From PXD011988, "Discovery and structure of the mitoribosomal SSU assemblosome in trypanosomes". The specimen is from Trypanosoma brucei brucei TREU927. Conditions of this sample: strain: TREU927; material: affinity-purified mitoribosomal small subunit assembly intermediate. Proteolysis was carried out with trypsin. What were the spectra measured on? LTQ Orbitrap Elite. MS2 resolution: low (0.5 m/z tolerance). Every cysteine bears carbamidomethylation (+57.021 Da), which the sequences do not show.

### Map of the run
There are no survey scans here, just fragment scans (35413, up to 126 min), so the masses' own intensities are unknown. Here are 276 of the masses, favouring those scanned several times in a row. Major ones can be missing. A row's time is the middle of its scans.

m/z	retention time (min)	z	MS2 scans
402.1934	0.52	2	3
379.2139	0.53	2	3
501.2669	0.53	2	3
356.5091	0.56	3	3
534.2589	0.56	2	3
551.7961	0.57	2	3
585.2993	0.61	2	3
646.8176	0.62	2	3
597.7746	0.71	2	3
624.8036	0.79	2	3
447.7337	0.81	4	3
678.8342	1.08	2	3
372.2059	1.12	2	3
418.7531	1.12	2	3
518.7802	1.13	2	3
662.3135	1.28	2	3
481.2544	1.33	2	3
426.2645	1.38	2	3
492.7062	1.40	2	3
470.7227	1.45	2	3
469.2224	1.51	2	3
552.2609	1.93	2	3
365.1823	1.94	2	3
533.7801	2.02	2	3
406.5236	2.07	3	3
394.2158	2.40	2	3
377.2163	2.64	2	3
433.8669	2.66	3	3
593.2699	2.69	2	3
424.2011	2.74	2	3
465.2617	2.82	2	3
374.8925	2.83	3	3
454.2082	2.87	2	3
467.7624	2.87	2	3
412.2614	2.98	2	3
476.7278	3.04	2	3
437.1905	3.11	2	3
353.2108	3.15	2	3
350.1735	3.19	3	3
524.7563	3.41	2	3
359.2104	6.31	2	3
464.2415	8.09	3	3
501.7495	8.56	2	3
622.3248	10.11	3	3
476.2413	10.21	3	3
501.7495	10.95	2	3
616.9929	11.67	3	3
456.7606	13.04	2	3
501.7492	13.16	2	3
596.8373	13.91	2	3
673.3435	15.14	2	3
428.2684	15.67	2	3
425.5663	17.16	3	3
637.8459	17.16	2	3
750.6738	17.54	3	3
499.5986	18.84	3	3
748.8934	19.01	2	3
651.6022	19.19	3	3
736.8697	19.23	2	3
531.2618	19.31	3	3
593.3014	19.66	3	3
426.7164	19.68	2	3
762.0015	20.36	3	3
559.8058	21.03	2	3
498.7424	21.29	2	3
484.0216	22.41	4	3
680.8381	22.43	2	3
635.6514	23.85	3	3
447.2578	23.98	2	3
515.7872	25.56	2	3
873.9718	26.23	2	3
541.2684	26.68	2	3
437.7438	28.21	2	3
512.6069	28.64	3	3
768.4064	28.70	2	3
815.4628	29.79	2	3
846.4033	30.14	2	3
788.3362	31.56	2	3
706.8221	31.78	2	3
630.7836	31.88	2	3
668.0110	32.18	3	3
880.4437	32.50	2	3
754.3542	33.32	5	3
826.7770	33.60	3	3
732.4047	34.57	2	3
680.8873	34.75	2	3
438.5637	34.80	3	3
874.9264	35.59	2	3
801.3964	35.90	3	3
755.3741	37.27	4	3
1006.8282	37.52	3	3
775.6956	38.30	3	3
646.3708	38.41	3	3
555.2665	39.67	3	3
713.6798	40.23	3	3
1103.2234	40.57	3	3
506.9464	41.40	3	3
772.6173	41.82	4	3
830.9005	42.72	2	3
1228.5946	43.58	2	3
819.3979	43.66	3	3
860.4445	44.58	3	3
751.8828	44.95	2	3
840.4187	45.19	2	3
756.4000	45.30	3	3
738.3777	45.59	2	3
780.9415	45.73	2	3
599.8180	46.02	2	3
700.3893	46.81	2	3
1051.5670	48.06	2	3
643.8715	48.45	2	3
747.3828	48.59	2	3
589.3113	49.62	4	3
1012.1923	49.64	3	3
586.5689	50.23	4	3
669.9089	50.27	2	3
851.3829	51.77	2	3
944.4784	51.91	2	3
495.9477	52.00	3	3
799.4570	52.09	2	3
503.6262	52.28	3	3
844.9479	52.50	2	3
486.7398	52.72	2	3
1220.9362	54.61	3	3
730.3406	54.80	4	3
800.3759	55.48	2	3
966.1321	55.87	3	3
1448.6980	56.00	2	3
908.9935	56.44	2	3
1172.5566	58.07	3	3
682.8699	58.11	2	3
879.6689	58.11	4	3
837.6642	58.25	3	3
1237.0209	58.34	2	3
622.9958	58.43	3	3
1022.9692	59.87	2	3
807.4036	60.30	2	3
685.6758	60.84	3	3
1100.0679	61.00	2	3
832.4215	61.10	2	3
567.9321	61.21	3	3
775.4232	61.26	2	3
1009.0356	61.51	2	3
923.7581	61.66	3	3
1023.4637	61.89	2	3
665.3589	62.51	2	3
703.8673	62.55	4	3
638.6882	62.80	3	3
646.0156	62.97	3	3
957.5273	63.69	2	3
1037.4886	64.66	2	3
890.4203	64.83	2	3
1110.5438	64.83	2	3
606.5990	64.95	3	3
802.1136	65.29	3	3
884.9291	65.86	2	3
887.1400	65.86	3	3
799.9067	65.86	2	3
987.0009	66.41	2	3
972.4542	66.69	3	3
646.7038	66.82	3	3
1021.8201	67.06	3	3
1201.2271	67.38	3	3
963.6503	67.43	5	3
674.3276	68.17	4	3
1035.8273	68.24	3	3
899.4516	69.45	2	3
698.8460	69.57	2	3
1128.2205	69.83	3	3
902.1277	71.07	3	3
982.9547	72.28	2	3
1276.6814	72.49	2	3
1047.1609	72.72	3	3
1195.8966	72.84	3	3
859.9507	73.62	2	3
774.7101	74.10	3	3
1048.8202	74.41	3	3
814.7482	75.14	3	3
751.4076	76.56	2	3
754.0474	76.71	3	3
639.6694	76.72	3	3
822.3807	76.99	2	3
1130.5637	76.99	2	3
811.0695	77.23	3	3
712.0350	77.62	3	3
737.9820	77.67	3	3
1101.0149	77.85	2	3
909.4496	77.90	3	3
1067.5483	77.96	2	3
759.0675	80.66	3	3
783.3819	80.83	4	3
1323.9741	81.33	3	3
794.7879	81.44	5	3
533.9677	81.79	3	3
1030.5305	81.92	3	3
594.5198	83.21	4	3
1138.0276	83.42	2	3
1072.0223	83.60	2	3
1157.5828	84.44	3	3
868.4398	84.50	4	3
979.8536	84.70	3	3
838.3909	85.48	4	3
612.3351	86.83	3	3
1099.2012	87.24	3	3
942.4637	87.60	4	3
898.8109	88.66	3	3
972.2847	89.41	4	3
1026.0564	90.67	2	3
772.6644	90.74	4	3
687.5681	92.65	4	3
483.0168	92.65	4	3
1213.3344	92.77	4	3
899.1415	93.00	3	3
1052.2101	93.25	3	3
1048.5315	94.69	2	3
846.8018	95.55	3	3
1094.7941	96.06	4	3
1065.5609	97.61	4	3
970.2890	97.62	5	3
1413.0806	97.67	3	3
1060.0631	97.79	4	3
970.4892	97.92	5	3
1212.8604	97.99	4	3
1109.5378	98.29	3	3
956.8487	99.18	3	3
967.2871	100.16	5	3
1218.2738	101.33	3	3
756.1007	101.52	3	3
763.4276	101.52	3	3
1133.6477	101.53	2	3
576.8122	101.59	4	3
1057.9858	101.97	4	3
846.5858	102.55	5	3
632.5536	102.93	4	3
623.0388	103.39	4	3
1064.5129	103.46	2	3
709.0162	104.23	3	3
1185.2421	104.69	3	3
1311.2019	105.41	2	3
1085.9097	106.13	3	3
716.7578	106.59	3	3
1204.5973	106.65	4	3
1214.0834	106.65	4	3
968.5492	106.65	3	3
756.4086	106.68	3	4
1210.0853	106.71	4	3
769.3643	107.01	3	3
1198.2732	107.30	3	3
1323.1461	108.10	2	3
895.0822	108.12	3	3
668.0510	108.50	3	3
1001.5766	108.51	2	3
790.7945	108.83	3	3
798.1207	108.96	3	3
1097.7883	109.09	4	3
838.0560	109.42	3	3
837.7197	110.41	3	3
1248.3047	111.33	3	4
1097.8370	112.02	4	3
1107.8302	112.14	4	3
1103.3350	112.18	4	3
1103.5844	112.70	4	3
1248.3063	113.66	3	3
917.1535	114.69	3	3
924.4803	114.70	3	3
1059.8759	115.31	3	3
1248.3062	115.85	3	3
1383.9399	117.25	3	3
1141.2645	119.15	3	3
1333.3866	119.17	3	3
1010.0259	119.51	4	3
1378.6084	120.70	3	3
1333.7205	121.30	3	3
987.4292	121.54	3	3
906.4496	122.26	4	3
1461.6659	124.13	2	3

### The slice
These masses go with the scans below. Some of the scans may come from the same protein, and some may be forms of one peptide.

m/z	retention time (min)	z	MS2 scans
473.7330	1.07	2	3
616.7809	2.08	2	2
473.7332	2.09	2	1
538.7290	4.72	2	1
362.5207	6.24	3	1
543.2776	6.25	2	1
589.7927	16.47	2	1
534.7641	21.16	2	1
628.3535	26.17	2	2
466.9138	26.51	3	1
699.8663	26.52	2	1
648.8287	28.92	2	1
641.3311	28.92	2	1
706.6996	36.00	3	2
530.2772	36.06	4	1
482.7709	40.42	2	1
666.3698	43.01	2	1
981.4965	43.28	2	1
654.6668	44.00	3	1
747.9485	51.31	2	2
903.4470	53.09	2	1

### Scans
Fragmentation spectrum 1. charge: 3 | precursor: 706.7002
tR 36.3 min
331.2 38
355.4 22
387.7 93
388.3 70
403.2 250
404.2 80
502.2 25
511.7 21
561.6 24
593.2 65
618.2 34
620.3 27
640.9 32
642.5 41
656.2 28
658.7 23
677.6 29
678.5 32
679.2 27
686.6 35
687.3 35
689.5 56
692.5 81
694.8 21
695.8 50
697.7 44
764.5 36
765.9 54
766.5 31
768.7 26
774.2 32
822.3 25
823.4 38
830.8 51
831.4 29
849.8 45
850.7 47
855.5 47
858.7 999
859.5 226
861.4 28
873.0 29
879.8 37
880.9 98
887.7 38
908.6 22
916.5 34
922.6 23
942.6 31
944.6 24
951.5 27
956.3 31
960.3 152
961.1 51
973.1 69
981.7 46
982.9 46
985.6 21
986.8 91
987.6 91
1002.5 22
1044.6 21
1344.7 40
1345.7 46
Assignment: RMDPAVGQFLGGDASATLRR (0.90)
Annotated peaks: 331.2 = y2, 387.7 = y7++, 403.2 = b3, 404.2 = b3 iso1, 855.5 = b8, 858.7 = y17++, 1002.5 = b9, 1344.7 = b13

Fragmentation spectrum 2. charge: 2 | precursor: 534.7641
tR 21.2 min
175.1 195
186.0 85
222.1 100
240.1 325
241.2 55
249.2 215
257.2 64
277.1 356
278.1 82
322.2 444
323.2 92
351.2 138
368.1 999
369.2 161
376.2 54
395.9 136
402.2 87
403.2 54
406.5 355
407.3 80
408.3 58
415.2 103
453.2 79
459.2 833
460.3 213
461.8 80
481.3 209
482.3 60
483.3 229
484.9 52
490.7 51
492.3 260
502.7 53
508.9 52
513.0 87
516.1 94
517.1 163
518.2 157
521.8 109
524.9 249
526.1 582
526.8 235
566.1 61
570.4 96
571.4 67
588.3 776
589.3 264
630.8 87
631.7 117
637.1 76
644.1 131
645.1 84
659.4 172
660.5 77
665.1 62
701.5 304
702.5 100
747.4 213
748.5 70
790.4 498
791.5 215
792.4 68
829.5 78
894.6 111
Assignment: [Gln->pyro-Glu]-QQQLEHFR (0.99)
Annotated peaks: 175.1 = y1, 222.1 = b2-H2O, 240.1 = b2, 322.2 = y2, 351.2 = b3-NH3 or y5++, 368.1 = b3, 369.2 = b3 iso1, 415.2 = y6++, 453.2 = a4, 459.2 = y3, 460.3 = y3 iso1, 481.3 = b4, 482.3 = b4 iso1, 526.1 = prec-H2O++, 588.3 = y4, 589.3 = y4 iso1, 701.5 = y5, 702.5 = y5 iso1, 747.4 = b6, 748.5 = b6 iso1, 829.5 = y6

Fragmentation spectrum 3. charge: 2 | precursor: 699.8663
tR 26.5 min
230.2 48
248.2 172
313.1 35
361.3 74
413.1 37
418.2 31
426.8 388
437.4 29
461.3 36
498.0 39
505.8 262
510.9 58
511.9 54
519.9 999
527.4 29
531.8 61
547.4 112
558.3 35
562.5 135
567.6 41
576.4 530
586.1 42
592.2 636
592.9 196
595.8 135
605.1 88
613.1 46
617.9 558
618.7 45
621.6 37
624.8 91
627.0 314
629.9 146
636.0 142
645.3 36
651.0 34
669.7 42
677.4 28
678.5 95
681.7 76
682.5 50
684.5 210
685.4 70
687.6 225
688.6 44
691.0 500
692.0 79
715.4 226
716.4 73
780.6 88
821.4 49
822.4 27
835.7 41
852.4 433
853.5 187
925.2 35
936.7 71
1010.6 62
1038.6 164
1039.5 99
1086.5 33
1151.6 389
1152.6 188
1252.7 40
Assignment: RGVSWEHWITK (0.99)
Annotated peaks: 230.2 = y2-H2O, 248.2 = y2, 313.1 = b3, 361.3 = y3, 426.8 = b7++, 519.9 = b8++, 547.4 = y4, 576.4 = b9++, 627.0 = b10++, 684.5 = y5, 685.4 = y5 iso1, 691.0 = prec-H2O++, 715.4 = b6, 716.4 = b6 iso1, 852.4 = b7, 853.5 = b7 iso1, 1010.6 = a8, 1038.6 = b8, 1039.5 = b8 iso1, 1086.5 = y8, 1151.6 = b9, 1152.6 = b9 iso1, 1252.7 = b10

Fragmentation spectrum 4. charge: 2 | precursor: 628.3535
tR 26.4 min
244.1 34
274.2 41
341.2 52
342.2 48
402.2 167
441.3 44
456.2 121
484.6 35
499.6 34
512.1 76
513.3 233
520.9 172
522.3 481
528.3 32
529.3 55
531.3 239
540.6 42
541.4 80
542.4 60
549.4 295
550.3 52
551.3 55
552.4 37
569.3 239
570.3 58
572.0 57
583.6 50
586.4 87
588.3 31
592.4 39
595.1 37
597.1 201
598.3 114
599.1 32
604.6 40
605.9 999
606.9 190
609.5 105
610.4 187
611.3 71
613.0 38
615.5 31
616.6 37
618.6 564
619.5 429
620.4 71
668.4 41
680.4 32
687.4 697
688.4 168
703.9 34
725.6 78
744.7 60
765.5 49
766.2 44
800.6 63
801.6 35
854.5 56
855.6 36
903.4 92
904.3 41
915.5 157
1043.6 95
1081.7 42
Assignment: LVQDIGVEGAVR (0.99)
Annotated peaks: 274.2 = y2, 341.2 = b3, 402.2 = y4, 456.2 = b4, 513.3 = y5-H2O or y10-H2O++, 522.3 = y10++, 531.3 = y5, 541.4 = a5, 551.3 = b5-H2O, 569.3 = b5, 570.3 = b5 iso1, 572.0 = y11++, 687.4 = y7, 688.4 = y7 iso1, 725.6 = b7, 800.6 = y8, 801.6 = y8 iso1, 854.5 = b8, 855.6 = b8 iso1, 915.5 = y9, 1043.6 = y10, 1081.7 = b11

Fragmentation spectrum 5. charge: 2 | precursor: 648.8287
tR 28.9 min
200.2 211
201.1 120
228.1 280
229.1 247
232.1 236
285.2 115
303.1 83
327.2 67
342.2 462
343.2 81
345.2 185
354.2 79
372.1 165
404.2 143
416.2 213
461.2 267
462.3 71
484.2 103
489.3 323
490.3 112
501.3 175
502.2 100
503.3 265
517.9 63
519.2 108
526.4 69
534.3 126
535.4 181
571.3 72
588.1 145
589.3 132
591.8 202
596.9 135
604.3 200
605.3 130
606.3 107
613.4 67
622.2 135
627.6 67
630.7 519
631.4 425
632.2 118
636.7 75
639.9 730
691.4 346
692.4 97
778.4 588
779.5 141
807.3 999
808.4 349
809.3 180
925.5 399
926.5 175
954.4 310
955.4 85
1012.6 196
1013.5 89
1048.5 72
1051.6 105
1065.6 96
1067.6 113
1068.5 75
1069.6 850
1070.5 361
Assignment: NLGSFSSTSALGR (0.99)
Annotated peaks: 200.2 = a2, 228.1 = b2, 232.1 = y2, 285.2 = b3, 327.2 = y3-H2O, 345.2 = y3, 354.2 = b4-H2O, 372.1 = b4, 416.2 = y4, 501.3 = b5-H2O, 503.3 = y5, 519.2 = b5, 526.4 = y11-H2O++, 535.4 = y11++, 589.3 = b6-NH3, 591.8 = y12++, 604.3 = y6, 639.9 = prec-H2O++, 691.4 = y7, 692.4 = y7 iso1, 778.4 = y8, 779.5 = y8 iso1, 925.5 = y9, 926.5 = y9 iso1, 1012.6 = y10, 1013.5 = y10 iso1, 1048.5 = b11-NH3, 1065.6 = b11, 1069.6 = y11, 1070.5 = y11 iso1

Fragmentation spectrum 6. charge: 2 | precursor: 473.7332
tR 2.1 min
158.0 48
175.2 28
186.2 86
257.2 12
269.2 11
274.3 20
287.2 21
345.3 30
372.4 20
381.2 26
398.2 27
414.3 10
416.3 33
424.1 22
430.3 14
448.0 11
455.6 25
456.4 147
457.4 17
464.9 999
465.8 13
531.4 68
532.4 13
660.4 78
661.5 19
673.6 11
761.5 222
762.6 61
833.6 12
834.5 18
Assignment: NATEDAAVR (0.99)
Annotated peaks: 175.2 = y1, 186.2 = b2, 274.3 = y2, 287.2 = b3, 345.3 = y3, 381.2 = y7++, 398.2 = b4-H2O, 464.9 = prec-H2O++, 660.4 = y6, 661.5 = y6 iso1, 761.5 = y7, 762.6 = y7 iso1

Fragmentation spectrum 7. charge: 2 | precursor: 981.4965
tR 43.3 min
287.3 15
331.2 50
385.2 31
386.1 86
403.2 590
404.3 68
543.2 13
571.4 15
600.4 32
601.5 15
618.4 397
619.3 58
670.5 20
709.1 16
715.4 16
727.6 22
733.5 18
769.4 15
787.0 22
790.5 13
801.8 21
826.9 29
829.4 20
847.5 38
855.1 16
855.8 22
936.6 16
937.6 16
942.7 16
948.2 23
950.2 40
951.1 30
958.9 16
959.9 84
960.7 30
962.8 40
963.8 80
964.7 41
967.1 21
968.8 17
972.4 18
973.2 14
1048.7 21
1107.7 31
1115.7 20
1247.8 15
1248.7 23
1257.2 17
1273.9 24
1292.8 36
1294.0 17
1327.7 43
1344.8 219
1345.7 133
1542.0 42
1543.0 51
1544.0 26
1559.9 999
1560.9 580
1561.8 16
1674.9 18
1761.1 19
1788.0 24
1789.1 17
Assignment: RMDPAVGQFLGGDASATLR (0.99)
Annotated peaks: 385.2 = b3-H2O, 386.1 = b3-NH3, 403.2 = b3, 404.3 = b3 iso1, 600.4 = y6-H2O, 618.4 = y6, 619.3 = y6 iso1, 727.6 = b7, 733.5 = y7, 790.5 = y8, 847.5 = y9, 1107.7 = y11, 1115.7 = b10, 1292.8 = y13, 1294.0 = y13 iso1, 1327.7 = b13-NH3, 1344.8 = b13, 1345.7 = b13 iso1, 1542.0 = y16-H2O, 1543.0 = y16-NH3, 1544.0 = y16-NH3 iso1, 1559.9 = y16, 1560.9 = y16 iso1

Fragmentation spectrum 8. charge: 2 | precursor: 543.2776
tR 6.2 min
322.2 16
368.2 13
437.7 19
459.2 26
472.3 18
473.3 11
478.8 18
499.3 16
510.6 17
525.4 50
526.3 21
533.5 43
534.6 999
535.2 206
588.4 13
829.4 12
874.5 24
Assignment: QQQLEHFR (0.99)
Annotated peaks: 322.2 = y2, 459.2 = y3, 534.6 = prec-H2O++, 535.2 = prec-NH3++

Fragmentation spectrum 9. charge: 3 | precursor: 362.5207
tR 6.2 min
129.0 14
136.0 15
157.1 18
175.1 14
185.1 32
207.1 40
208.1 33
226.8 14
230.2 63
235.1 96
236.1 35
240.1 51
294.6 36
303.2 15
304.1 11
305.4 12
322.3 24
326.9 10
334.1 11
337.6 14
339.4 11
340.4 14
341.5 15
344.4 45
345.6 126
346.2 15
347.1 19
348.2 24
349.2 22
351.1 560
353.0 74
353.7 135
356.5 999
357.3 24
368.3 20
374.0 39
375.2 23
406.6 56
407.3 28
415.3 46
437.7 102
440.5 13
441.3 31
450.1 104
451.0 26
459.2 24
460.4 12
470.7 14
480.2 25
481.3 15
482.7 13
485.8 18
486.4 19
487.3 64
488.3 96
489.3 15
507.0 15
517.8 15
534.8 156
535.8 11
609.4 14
Compared with scan 2, this peptide measures about 17.03 Da heavier. Recurring here: that scan's y2, y3 and y6++.
Assignment: QQQLEHFR (0.99)
Annotated peaks: 240.1 = b2-NH3, 294.6 = y4++, 322.3 = y2, 351.1 = y5++, 356.5 = prec-H2O+++, 357.3 = a3, 415.3 = y6++, 441.3 = y3-H2O, 459.2 = y3, 480.2 = b4-H2O

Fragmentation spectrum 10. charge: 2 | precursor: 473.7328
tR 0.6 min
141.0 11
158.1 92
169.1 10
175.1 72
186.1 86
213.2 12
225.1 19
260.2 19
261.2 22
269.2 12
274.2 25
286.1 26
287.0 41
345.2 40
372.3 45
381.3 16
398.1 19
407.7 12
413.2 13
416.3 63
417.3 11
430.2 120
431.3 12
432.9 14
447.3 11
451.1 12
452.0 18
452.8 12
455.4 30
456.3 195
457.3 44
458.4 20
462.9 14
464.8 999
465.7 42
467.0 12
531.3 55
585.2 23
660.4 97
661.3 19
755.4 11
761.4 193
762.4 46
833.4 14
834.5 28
The same precursor as scan 6, but 2 min earlier. The peaks in common include scan 6's b2, b3, y1, y2, y3, y6 and y7.
Assignment: NATEDAAVR (0.99)
Annotated peaks: 158.1 = a2 or y1-NH3, 175.1 = y1, 186.1 = b2, 274.2 = y2, 287.0 = b3, 345.2 = y3, 372.3 = y7-H2O++, 464.8 = prec-H2O++, 585.2 = b6-NH3, 660.4 = y6, 661.3 = y6 iso1, 761.4 = y7, 762.4 = y7 iso1

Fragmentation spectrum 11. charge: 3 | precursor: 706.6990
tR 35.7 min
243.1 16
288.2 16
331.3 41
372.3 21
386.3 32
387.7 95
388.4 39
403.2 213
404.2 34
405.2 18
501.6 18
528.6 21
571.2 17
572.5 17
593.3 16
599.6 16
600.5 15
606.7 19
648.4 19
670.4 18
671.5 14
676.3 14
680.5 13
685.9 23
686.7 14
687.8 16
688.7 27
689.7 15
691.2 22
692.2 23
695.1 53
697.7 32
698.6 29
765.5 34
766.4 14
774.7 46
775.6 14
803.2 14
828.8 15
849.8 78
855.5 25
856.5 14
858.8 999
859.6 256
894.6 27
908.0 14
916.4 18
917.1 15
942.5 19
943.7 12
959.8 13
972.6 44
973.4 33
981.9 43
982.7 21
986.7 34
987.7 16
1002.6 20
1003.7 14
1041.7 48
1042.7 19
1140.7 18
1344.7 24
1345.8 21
Same precursor as scan 1. The peaks in common include scan 1's b3, b8, b9, b13, y2, y7++ and y17++.
Assignment: RMDPAVGQFLGGDASATLRR (0.99)
Annotated peaks: 331.3 = y2, 386.3 = b3-NH3, 387.7 = y7++, 403.2 = b3, 404.2 = b3 iso1, 765.5 = y15-H2O++, 855.5 = b8, 856.5 = b8 iso1, 858.8 = y17++, 894.6 = b18++, 1002.6 = b9, 1344.7 = b13, 1345.8 = b13 iso1

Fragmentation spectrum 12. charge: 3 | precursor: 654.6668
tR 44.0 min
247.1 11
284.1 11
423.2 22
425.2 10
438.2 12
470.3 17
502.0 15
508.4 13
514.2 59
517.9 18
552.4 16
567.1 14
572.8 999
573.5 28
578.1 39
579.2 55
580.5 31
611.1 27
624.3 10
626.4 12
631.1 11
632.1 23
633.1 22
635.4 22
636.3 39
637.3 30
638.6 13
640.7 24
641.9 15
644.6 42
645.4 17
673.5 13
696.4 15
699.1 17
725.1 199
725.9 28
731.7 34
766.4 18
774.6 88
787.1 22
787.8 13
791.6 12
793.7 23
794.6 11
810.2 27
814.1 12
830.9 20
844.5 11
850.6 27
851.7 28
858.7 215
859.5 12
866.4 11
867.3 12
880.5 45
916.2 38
Assignment: MDPAVGQFLGGDASATLRR (0.90)
Annotated peaks: 514.2 = b5, 572.8 = y17+++, 725.1 = y14++, 774.6 = y15++ or y7, 810.2 = y16++, 858.7 = y17++, 916.2 = y18++

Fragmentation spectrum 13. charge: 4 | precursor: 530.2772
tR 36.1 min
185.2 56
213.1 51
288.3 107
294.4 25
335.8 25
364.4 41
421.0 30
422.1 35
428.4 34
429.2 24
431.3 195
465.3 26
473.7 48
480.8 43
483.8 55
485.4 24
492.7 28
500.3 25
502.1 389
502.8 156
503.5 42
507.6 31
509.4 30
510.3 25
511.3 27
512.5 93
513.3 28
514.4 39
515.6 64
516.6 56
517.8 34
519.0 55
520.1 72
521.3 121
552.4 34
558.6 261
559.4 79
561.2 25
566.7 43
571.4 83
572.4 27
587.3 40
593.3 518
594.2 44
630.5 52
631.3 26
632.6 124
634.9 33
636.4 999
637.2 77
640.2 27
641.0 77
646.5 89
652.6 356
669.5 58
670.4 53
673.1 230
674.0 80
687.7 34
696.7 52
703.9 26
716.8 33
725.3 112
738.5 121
Assignment: RMDPAVGQFLGGDASATLRR (0.99)
Annotated peaks: 288.3 = b2, 500.3 = b4, 502.1 = y10++ or b9++, 558.6 = b10++ or y11++, 571.4 = b5, 572.4 = b5 iso1, 632.6 = y12++, 673.1 = b13++, 725.3 = y14++

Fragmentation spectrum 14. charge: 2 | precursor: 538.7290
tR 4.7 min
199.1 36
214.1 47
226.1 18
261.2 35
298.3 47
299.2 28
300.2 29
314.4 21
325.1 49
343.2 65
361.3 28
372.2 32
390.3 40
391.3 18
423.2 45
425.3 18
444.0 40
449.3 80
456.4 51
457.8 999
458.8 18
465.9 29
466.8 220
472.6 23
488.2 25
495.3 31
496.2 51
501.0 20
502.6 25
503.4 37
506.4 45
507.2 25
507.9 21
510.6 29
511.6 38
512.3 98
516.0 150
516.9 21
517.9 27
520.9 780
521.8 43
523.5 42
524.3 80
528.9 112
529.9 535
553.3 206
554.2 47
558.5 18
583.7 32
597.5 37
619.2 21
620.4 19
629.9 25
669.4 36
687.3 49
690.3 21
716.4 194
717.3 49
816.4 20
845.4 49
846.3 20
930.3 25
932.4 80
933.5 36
Assignment: GSSEYYENK (0.99)
Annotated peaks: 214.1 = b3-H2O, 261.2 = y2, 343.2 = b4-H2O, 361.3 = b4, 372.2 = y3-H2O, 390.3 = y3, 423.2 = y6++, 457.8 = y7-H2O++, 466.8 = y7++, 524.3 = b5, 529.9 = prec-H2O++, 553.3 = y4, 554.2 = y4 iso1, 669.4 = b6-H2O, 687.3 = b6, 716.4 = y5, 717.3 = y5 iso1, 816.4 = b7, 845.4 = y6, 846.3 = y6 iso1, 930.3 = b8, 932.4 = y7, 933.5 = y7 iso1

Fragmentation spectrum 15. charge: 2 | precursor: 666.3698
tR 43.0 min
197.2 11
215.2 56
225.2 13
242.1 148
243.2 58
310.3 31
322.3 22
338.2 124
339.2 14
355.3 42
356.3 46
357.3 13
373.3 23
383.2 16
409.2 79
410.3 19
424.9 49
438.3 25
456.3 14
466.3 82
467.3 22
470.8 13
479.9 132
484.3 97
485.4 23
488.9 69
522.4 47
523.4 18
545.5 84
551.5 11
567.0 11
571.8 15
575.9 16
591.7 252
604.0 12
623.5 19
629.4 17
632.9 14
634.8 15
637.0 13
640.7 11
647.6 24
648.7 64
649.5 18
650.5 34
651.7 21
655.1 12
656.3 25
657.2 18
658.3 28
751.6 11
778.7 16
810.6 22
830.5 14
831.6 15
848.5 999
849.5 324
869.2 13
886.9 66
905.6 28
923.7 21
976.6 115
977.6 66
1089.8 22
Assignment: ELLQPTQISFR (0.99)
Annotated peaks: 215.2 = a2, 243.2 = b2, 322.3 = y2, 338.2 = b3-H2O, 356.3 = b3, 357.3 = b3 iso1, 409.2 = y3, 410.3 = y3 iso1, 424.9 = y7++, 466.3 = b4-H2O, 479.9 = y8-H2O++, 484.3 = b4, 485.4 = b4 iso1, 488.9 = y8++, 522.4 = y4, 523.4 = y4 iso1, 545.5 = y9++, 650.5 = y5, 810.6 = b7, 848.5 = y7, 849.5 = y7 iso1, 905.6 = b8-H2O, 923.7 = b8, 976.6 = y8, 977.6 = y8 iso1, 1089.8 = y9

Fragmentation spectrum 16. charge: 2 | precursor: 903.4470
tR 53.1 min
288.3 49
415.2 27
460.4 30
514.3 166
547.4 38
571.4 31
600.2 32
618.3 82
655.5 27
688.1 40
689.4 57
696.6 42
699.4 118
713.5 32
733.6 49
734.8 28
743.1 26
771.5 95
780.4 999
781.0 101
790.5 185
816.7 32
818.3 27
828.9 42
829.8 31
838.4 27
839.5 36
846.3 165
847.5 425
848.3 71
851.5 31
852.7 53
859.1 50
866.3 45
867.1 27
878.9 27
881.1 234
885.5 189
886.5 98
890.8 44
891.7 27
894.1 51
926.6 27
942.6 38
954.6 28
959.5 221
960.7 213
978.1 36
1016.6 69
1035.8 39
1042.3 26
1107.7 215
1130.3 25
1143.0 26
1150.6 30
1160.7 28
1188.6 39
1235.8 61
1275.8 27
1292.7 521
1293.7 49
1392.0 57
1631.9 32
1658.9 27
Relative to scan 7, the neutral mass is about 156.10 Da lighter. Recurring here: scan 7's y6, y7, y8, y9, y11 and y13. Shifted by that mass: scan 7's b7 to 571.4 (b6 here), b10 to 959.5 (b9 here), b13 to 1188.6 (b12 here).
Assignment: MDPAVGQFLGGDASATLR (0.99)
Annotated peaks: 288.3 = y2, 415.2 = b4, 460.4 = y4, 514.3 = b5, 547.4 = y5, 571.4 = b6, 618.3 = y6, 696.6 = y14++, 699.4 = b7, 733.6 = y7, 734.8 = y7 iso1, 771.5 = y16-H2O++, 780.4 = y16++, 790.5 = y8, 818.3 = a8, 846.3 = b8, 847.5 = y9, 959.5 = b9, 1016.6 = b10, 1107.7 = y11, 1160.7 = a12, 1188.6 = b12, 1235.8 = y12, 1275.8 = y13-NH3, 1292.7 = y13, 1293.7 = y13 iso1, 1392.0 = y14, 1631.9 = b17

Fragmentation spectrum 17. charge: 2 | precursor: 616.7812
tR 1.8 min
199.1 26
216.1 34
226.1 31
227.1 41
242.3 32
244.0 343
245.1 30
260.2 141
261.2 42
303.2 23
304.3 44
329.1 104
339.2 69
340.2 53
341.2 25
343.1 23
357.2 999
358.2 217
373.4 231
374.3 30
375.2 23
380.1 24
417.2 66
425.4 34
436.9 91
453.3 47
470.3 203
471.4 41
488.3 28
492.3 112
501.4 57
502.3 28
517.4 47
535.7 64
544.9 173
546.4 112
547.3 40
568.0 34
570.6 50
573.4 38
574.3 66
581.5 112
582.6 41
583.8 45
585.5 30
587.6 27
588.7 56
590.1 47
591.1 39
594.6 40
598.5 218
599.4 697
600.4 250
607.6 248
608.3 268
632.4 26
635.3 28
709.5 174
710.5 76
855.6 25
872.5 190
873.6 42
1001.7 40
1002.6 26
Against scan 14, this peptide measures about 156.10 Da heavier. Moved by the same mass: scan 14's y2 to 417.2 (y3 here), y3 to 546.4 (y4 here), y4 to 709.5 (y5 here), y5 to 872.5 (y6 here), y6 to 1001.7 (y7 here).
Assignment: GSSEYYENKR (0.99)
Annotated peaks: 303.2 = y2, 343.1 = b4-H2O, 417.2 = y3, 436.9 = y6++, 492.3 = y7-H2O++, 544.9 = y8++, 546.4 = y4, 547.3 = y4 iso1, 709.5 = y5, 710.5 = y5 iso1, 855.6 = y6-NH3, 872.5 = y6, 873.6 = y6 iso1, 1001.7 = y7, 1002.6 = y7 iso1

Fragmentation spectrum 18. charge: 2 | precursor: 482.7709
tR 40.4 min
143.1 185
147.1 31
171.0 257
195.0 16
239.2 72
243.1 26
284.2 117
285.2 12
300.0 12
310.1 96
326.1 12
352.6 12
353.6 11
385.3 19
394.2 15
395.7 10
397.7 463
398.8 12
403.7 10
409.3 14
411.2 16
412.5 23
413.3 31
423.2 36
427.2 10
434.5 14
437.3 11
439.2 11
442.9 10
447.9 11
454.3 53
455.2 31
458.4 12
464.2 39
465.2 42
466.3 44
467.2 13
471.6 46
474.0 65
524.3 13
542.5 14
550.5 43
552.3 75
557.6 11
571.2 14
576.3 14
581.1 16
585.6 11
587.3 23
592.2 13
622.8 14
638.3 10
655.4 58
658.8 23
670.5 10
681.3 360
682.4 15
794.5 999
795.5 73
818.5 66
Assignment: GILEEIYK (0.99)
Annotated peaks: 143.1 = a2, 147.1 = y1, 171.0 = b2, 284.2 = b3, 310.1 = y2, 397.7 = y6++, 413.3 = b4, 423.2 = y3, 454.3 = y7++, 552.3 = y4, 655.4 = b6, 681.3 = y5, 682.4 = y5 iso1, 794.5 = y6, 795.5 = y6 iso1, 818.5 = b7

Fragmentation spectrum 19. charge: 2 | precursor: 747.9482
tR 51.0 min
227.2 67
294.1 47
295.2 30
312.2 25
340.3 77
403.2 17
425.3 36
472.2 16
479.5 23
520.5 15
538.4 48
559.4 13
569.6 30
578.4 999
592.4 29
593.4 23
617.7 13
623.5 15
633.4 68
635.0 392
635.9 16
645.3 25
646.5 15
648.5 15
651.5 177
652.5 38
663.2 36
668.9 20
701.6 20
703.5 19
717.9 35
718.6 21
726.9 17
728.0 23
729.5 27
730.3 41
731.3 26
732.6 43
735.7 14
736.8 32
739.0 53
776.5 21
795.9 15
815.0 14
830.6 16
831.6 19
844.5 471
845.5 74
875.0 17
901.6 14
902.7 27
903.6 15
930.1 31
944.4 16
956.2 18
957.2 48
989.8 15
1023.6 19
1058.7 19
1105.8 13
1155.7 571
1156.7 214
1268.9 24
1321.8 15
Assignment: IIIPTLPTSGVVER (0.99)
Annotated peaks: 227.2 = b2, 312.2 = a3, 340.3 = b3, 479.5 = y9++, 538.4 = b5, 578.4 = y11++, 633.4 = b6-H2O, 635.0 = y12++, 651.5 = b6, 652.5 = b6 iso1, 729.5 = y7-H2O, 739.0 = prec-H2O++, 844.5 = y8, 845.5 = y8 iso1, 1155.7 = y11, 1156.7 = y11 iso1, 1268.9 = y12

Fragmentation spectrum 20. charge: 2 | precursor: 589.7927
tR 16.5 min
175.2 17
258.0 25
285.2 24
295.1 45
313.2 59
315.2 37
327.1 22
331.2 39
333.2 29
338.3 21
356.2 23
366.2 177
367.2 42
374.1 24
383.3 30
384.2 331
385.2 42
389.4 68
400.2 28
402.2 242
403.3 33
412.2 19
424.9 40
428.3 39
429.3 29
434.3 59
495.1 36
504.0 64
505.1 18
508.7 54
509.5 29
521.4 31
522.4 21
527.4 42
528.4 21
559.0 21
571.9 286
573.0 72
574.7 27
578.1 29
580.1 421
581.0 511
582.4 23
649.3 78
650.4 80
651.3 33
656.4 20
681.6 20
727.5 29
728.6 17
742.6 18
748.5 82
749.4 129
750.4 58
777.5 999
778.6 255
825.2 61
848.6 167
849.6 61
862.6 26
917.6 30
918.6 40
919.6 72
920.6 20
Assignment: GDGTAPVFTASR (0.99)
Annotated peaks: 175.2 = y1, 313.2 = b4-H2O, 315.2 = y3-H2O, 331.2 = b4, 333.2 = y3, 374.1 = a5, 384.2 = b5-H2O, 385.2 = b5-H2O iso1, 402.2 = b5, 403.3 = b5 iso1, 434.3 = y4, 581.0 = prec-H2O++, 727.5 = b8-H2O, 728.6 = b8-H2O iso1, 777.5 = y7, 778.6 = y7 iso1, 848.6 = y8, 849.6 = y8 iso1, 917.6 = b10

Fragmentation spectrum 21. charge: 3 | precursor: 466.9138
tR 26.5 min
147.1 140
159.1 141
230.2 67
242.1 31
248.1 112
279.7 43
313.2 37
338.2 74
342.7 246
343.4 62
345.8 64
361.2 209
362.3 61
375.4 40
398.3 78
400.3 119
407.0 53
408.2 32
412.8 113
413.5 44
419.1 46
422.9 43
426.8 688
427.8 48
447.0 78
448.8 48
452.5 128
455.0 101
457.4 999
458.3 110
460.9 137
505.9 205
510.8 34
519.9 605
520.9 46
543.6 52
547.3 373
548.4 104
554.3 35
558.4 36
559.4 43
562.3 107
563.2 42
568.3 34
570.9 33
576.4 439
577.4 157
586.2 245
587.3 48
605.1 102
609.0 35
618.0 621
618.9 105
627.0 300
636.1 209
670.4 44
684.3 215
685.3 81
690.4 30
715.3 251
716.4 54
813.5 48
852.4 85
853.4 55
The same neutral mass as scan 3, in a different charge state and at about the same time. Recurring here: scan 3's b7++, b8++, b9++, b10++, y2, y3, y4 and y5.
Assignment: RGVSWEHWITK (0.99)
Annotated peaks: 147.1 = y1, 159.1 = immonium W, 230.2 = y2-H2O, 248.1 = y2, 313.2 = b3, 342.7 = y5++, 361.2 = y3, 362.3 = y3 iso1, 400.3 = b4, 426.8 = b7++, 460.9 = prec-H2O+++, 519.9 = b8++, 547.3 = y4, 548.4 = y4 iso1, 568.3 = b5-H2O, 576.4 = b9++, 586.2 = b5, 587.3 = b5 iso1, 618.0 = b10-H2O++, 627.0 = b10++, 684.3 = y5, 685.3 = y5 iso1, 715.3 = b6, 716.4 = b6 iso1, 813.5 = y6, 852.4 = b7, 853.4 = b7 iso1

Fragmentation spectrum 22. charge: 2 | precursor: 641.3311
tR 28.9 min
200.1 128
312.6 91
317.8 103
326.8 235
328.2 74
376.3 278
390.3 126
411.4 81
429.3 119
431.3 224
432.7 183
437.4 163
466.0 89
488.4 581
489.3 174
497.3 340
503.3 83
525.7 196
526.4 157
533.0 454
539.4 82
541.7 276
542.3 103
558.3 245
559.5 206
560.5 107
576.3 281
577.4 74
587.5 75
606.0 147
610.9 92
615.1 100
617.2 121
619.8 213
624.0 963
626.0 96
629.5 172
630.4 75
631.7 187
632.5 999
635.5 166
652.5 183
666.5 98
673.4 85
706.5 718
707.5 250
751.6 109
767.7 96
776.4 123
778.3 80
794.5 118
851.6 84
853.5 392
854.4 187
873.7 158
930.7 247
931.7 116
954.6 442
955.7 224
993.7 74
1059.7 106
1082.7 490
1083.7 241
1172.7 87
Assignment: AQQTFAFGGNIK (0.99)
Annotated peaks: 200.1 = b2, 328.2 = b3, 429.3 = b4, 431.3 = y4, 488.4 = y5, 489.3 = y5 iso1, 533.0 = y10-H2O++, 558.3 = b5-H2O, 576.3 = b5, 577.4 = b5 iso1, 606.0 = y11++, 632.5 = prec-H2O++, 635.5 = y6, 706.5 = y7, 707.5 = y7 iso1, 776.4 = b7-H2O, 794.5 = b7, 853.5 = y8, 854.4 = y8 iso1, 954.6 = y9, 955.7 = y9 iso1, 1082.7 = y10, 1083.7 = y10 iso1

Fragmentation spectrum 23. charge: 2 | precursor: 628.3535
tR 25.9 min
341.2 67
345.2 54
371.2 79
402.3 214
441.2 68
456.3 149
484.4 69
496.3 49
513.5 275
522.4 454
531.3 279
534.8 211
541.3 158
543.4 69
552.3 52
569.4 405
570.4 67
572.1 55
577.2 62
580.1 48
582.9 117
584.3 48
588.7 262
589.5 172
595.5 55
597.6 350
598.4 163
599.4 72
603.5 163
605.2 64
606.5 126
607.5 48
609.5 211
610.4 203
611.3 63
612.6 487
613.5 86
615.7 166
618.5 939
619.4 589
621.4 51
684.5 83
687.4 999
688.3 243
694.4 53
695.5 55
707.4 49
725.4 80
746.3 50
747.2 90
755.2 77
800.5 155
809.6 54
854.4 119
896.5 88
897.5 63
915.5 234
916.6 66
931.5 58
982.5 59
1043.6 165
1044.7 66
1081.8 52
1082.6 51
The same precursor as scan 4. Shared peaks include scan 4's b11, y4, y5, y7, y8, y9, y10 and y10++.
Assignment: LVQDIGVEGAVR (0.99)
Annotated peaks: 341.2 = b3, 345.2 = y3, 402.3 = y4, 456.3 = b4, 522.4 = y10++, 531.3 = y5, 541.3 = a5, 552.3 = b5-NH3, 569.4 = b5, 570.4 = b5 iso1, 687.4 = y7, 688.3 = y7 iso1, 707.4 = b7-H2O, 725.4 = b7, 800.5 = y8, 854.4 = b8, 915.5 = y9, 916.6 = y9 iso1, 982.5 = b10, 1043.6 = y10, 1044.7 = y10 iso1, 1081.8 = b11

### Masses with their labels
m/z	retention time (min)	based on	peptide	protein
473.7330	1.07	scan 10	NATEDAAVR	Tb08.26A17.870
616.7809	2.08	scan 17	GSSEYYENKR	Tb08.26A17.870
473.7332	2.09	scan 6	NATEDAAVR	Tb08.26A17.870
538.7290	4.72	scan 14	GSSEYYENK	Tb08.26A17.870
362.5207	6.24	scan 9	QQQLEHFR	Tb08.26A17.870
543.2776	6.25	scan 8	QQQLEHFR	Tb08.26A17.870
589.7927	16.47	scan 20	GDGTAPVFTASR	Tb08.26A17.870
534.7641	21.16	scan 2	[Gln->pyro-Glu]-QQQLEHFR	Tb08.26A17.870
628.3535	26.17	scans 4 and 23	LVQDIGVEGAVR	Tb08.26A17.870
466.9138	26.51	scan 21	RGVSWEHWITK	Tb08.26A17.870
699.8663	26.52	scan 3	RGVSWEHWITK	Tb08.26A17.870
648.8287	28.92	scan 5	NLGSFSSTSALGR	Tb08.26A17.870
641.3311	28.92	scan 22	AQQTFAFGGNIK	Tb08.26A17.870
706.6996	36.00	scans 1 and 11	RMDPAVGQFLGGDASATLRR	Tb08.26A17.870
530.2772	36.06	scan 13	RMDPAVGQFLGGDASATLRR	Tb08.26A17.870
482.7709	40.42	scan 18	GILEEIYK	Tb08.26A17.870
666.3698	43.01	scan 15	ELLQPTQISFR	Tb08.26A17.870
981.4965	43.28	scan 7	RMDPAVGQFLGGDASATLR	Tb08.26A17.870
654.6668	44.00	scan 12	MDPAVGQFLGGDASATLRR	Tb08.26A17.870
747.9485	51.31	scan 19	IIIPTLPTSGVVER	Tb08.26A17.870
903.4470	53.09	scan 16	MDPAVGQFLGGDASATLR	Tb08.26A17.870

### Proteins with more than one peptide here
- Scans 1, 2, 3, 4, 5, 6, 7, 8, 9, 10, 11, 12, 13, 14, 15, 16, 17, 18, 19, 20, 21, 22 and 23: 16 peptides of G domain-containing protein (Tb08.26A17.870, Q57XB3). These scans cover residues 35-107, 122-144, 155-162, 175-197 and 199-210 of its 477 residues.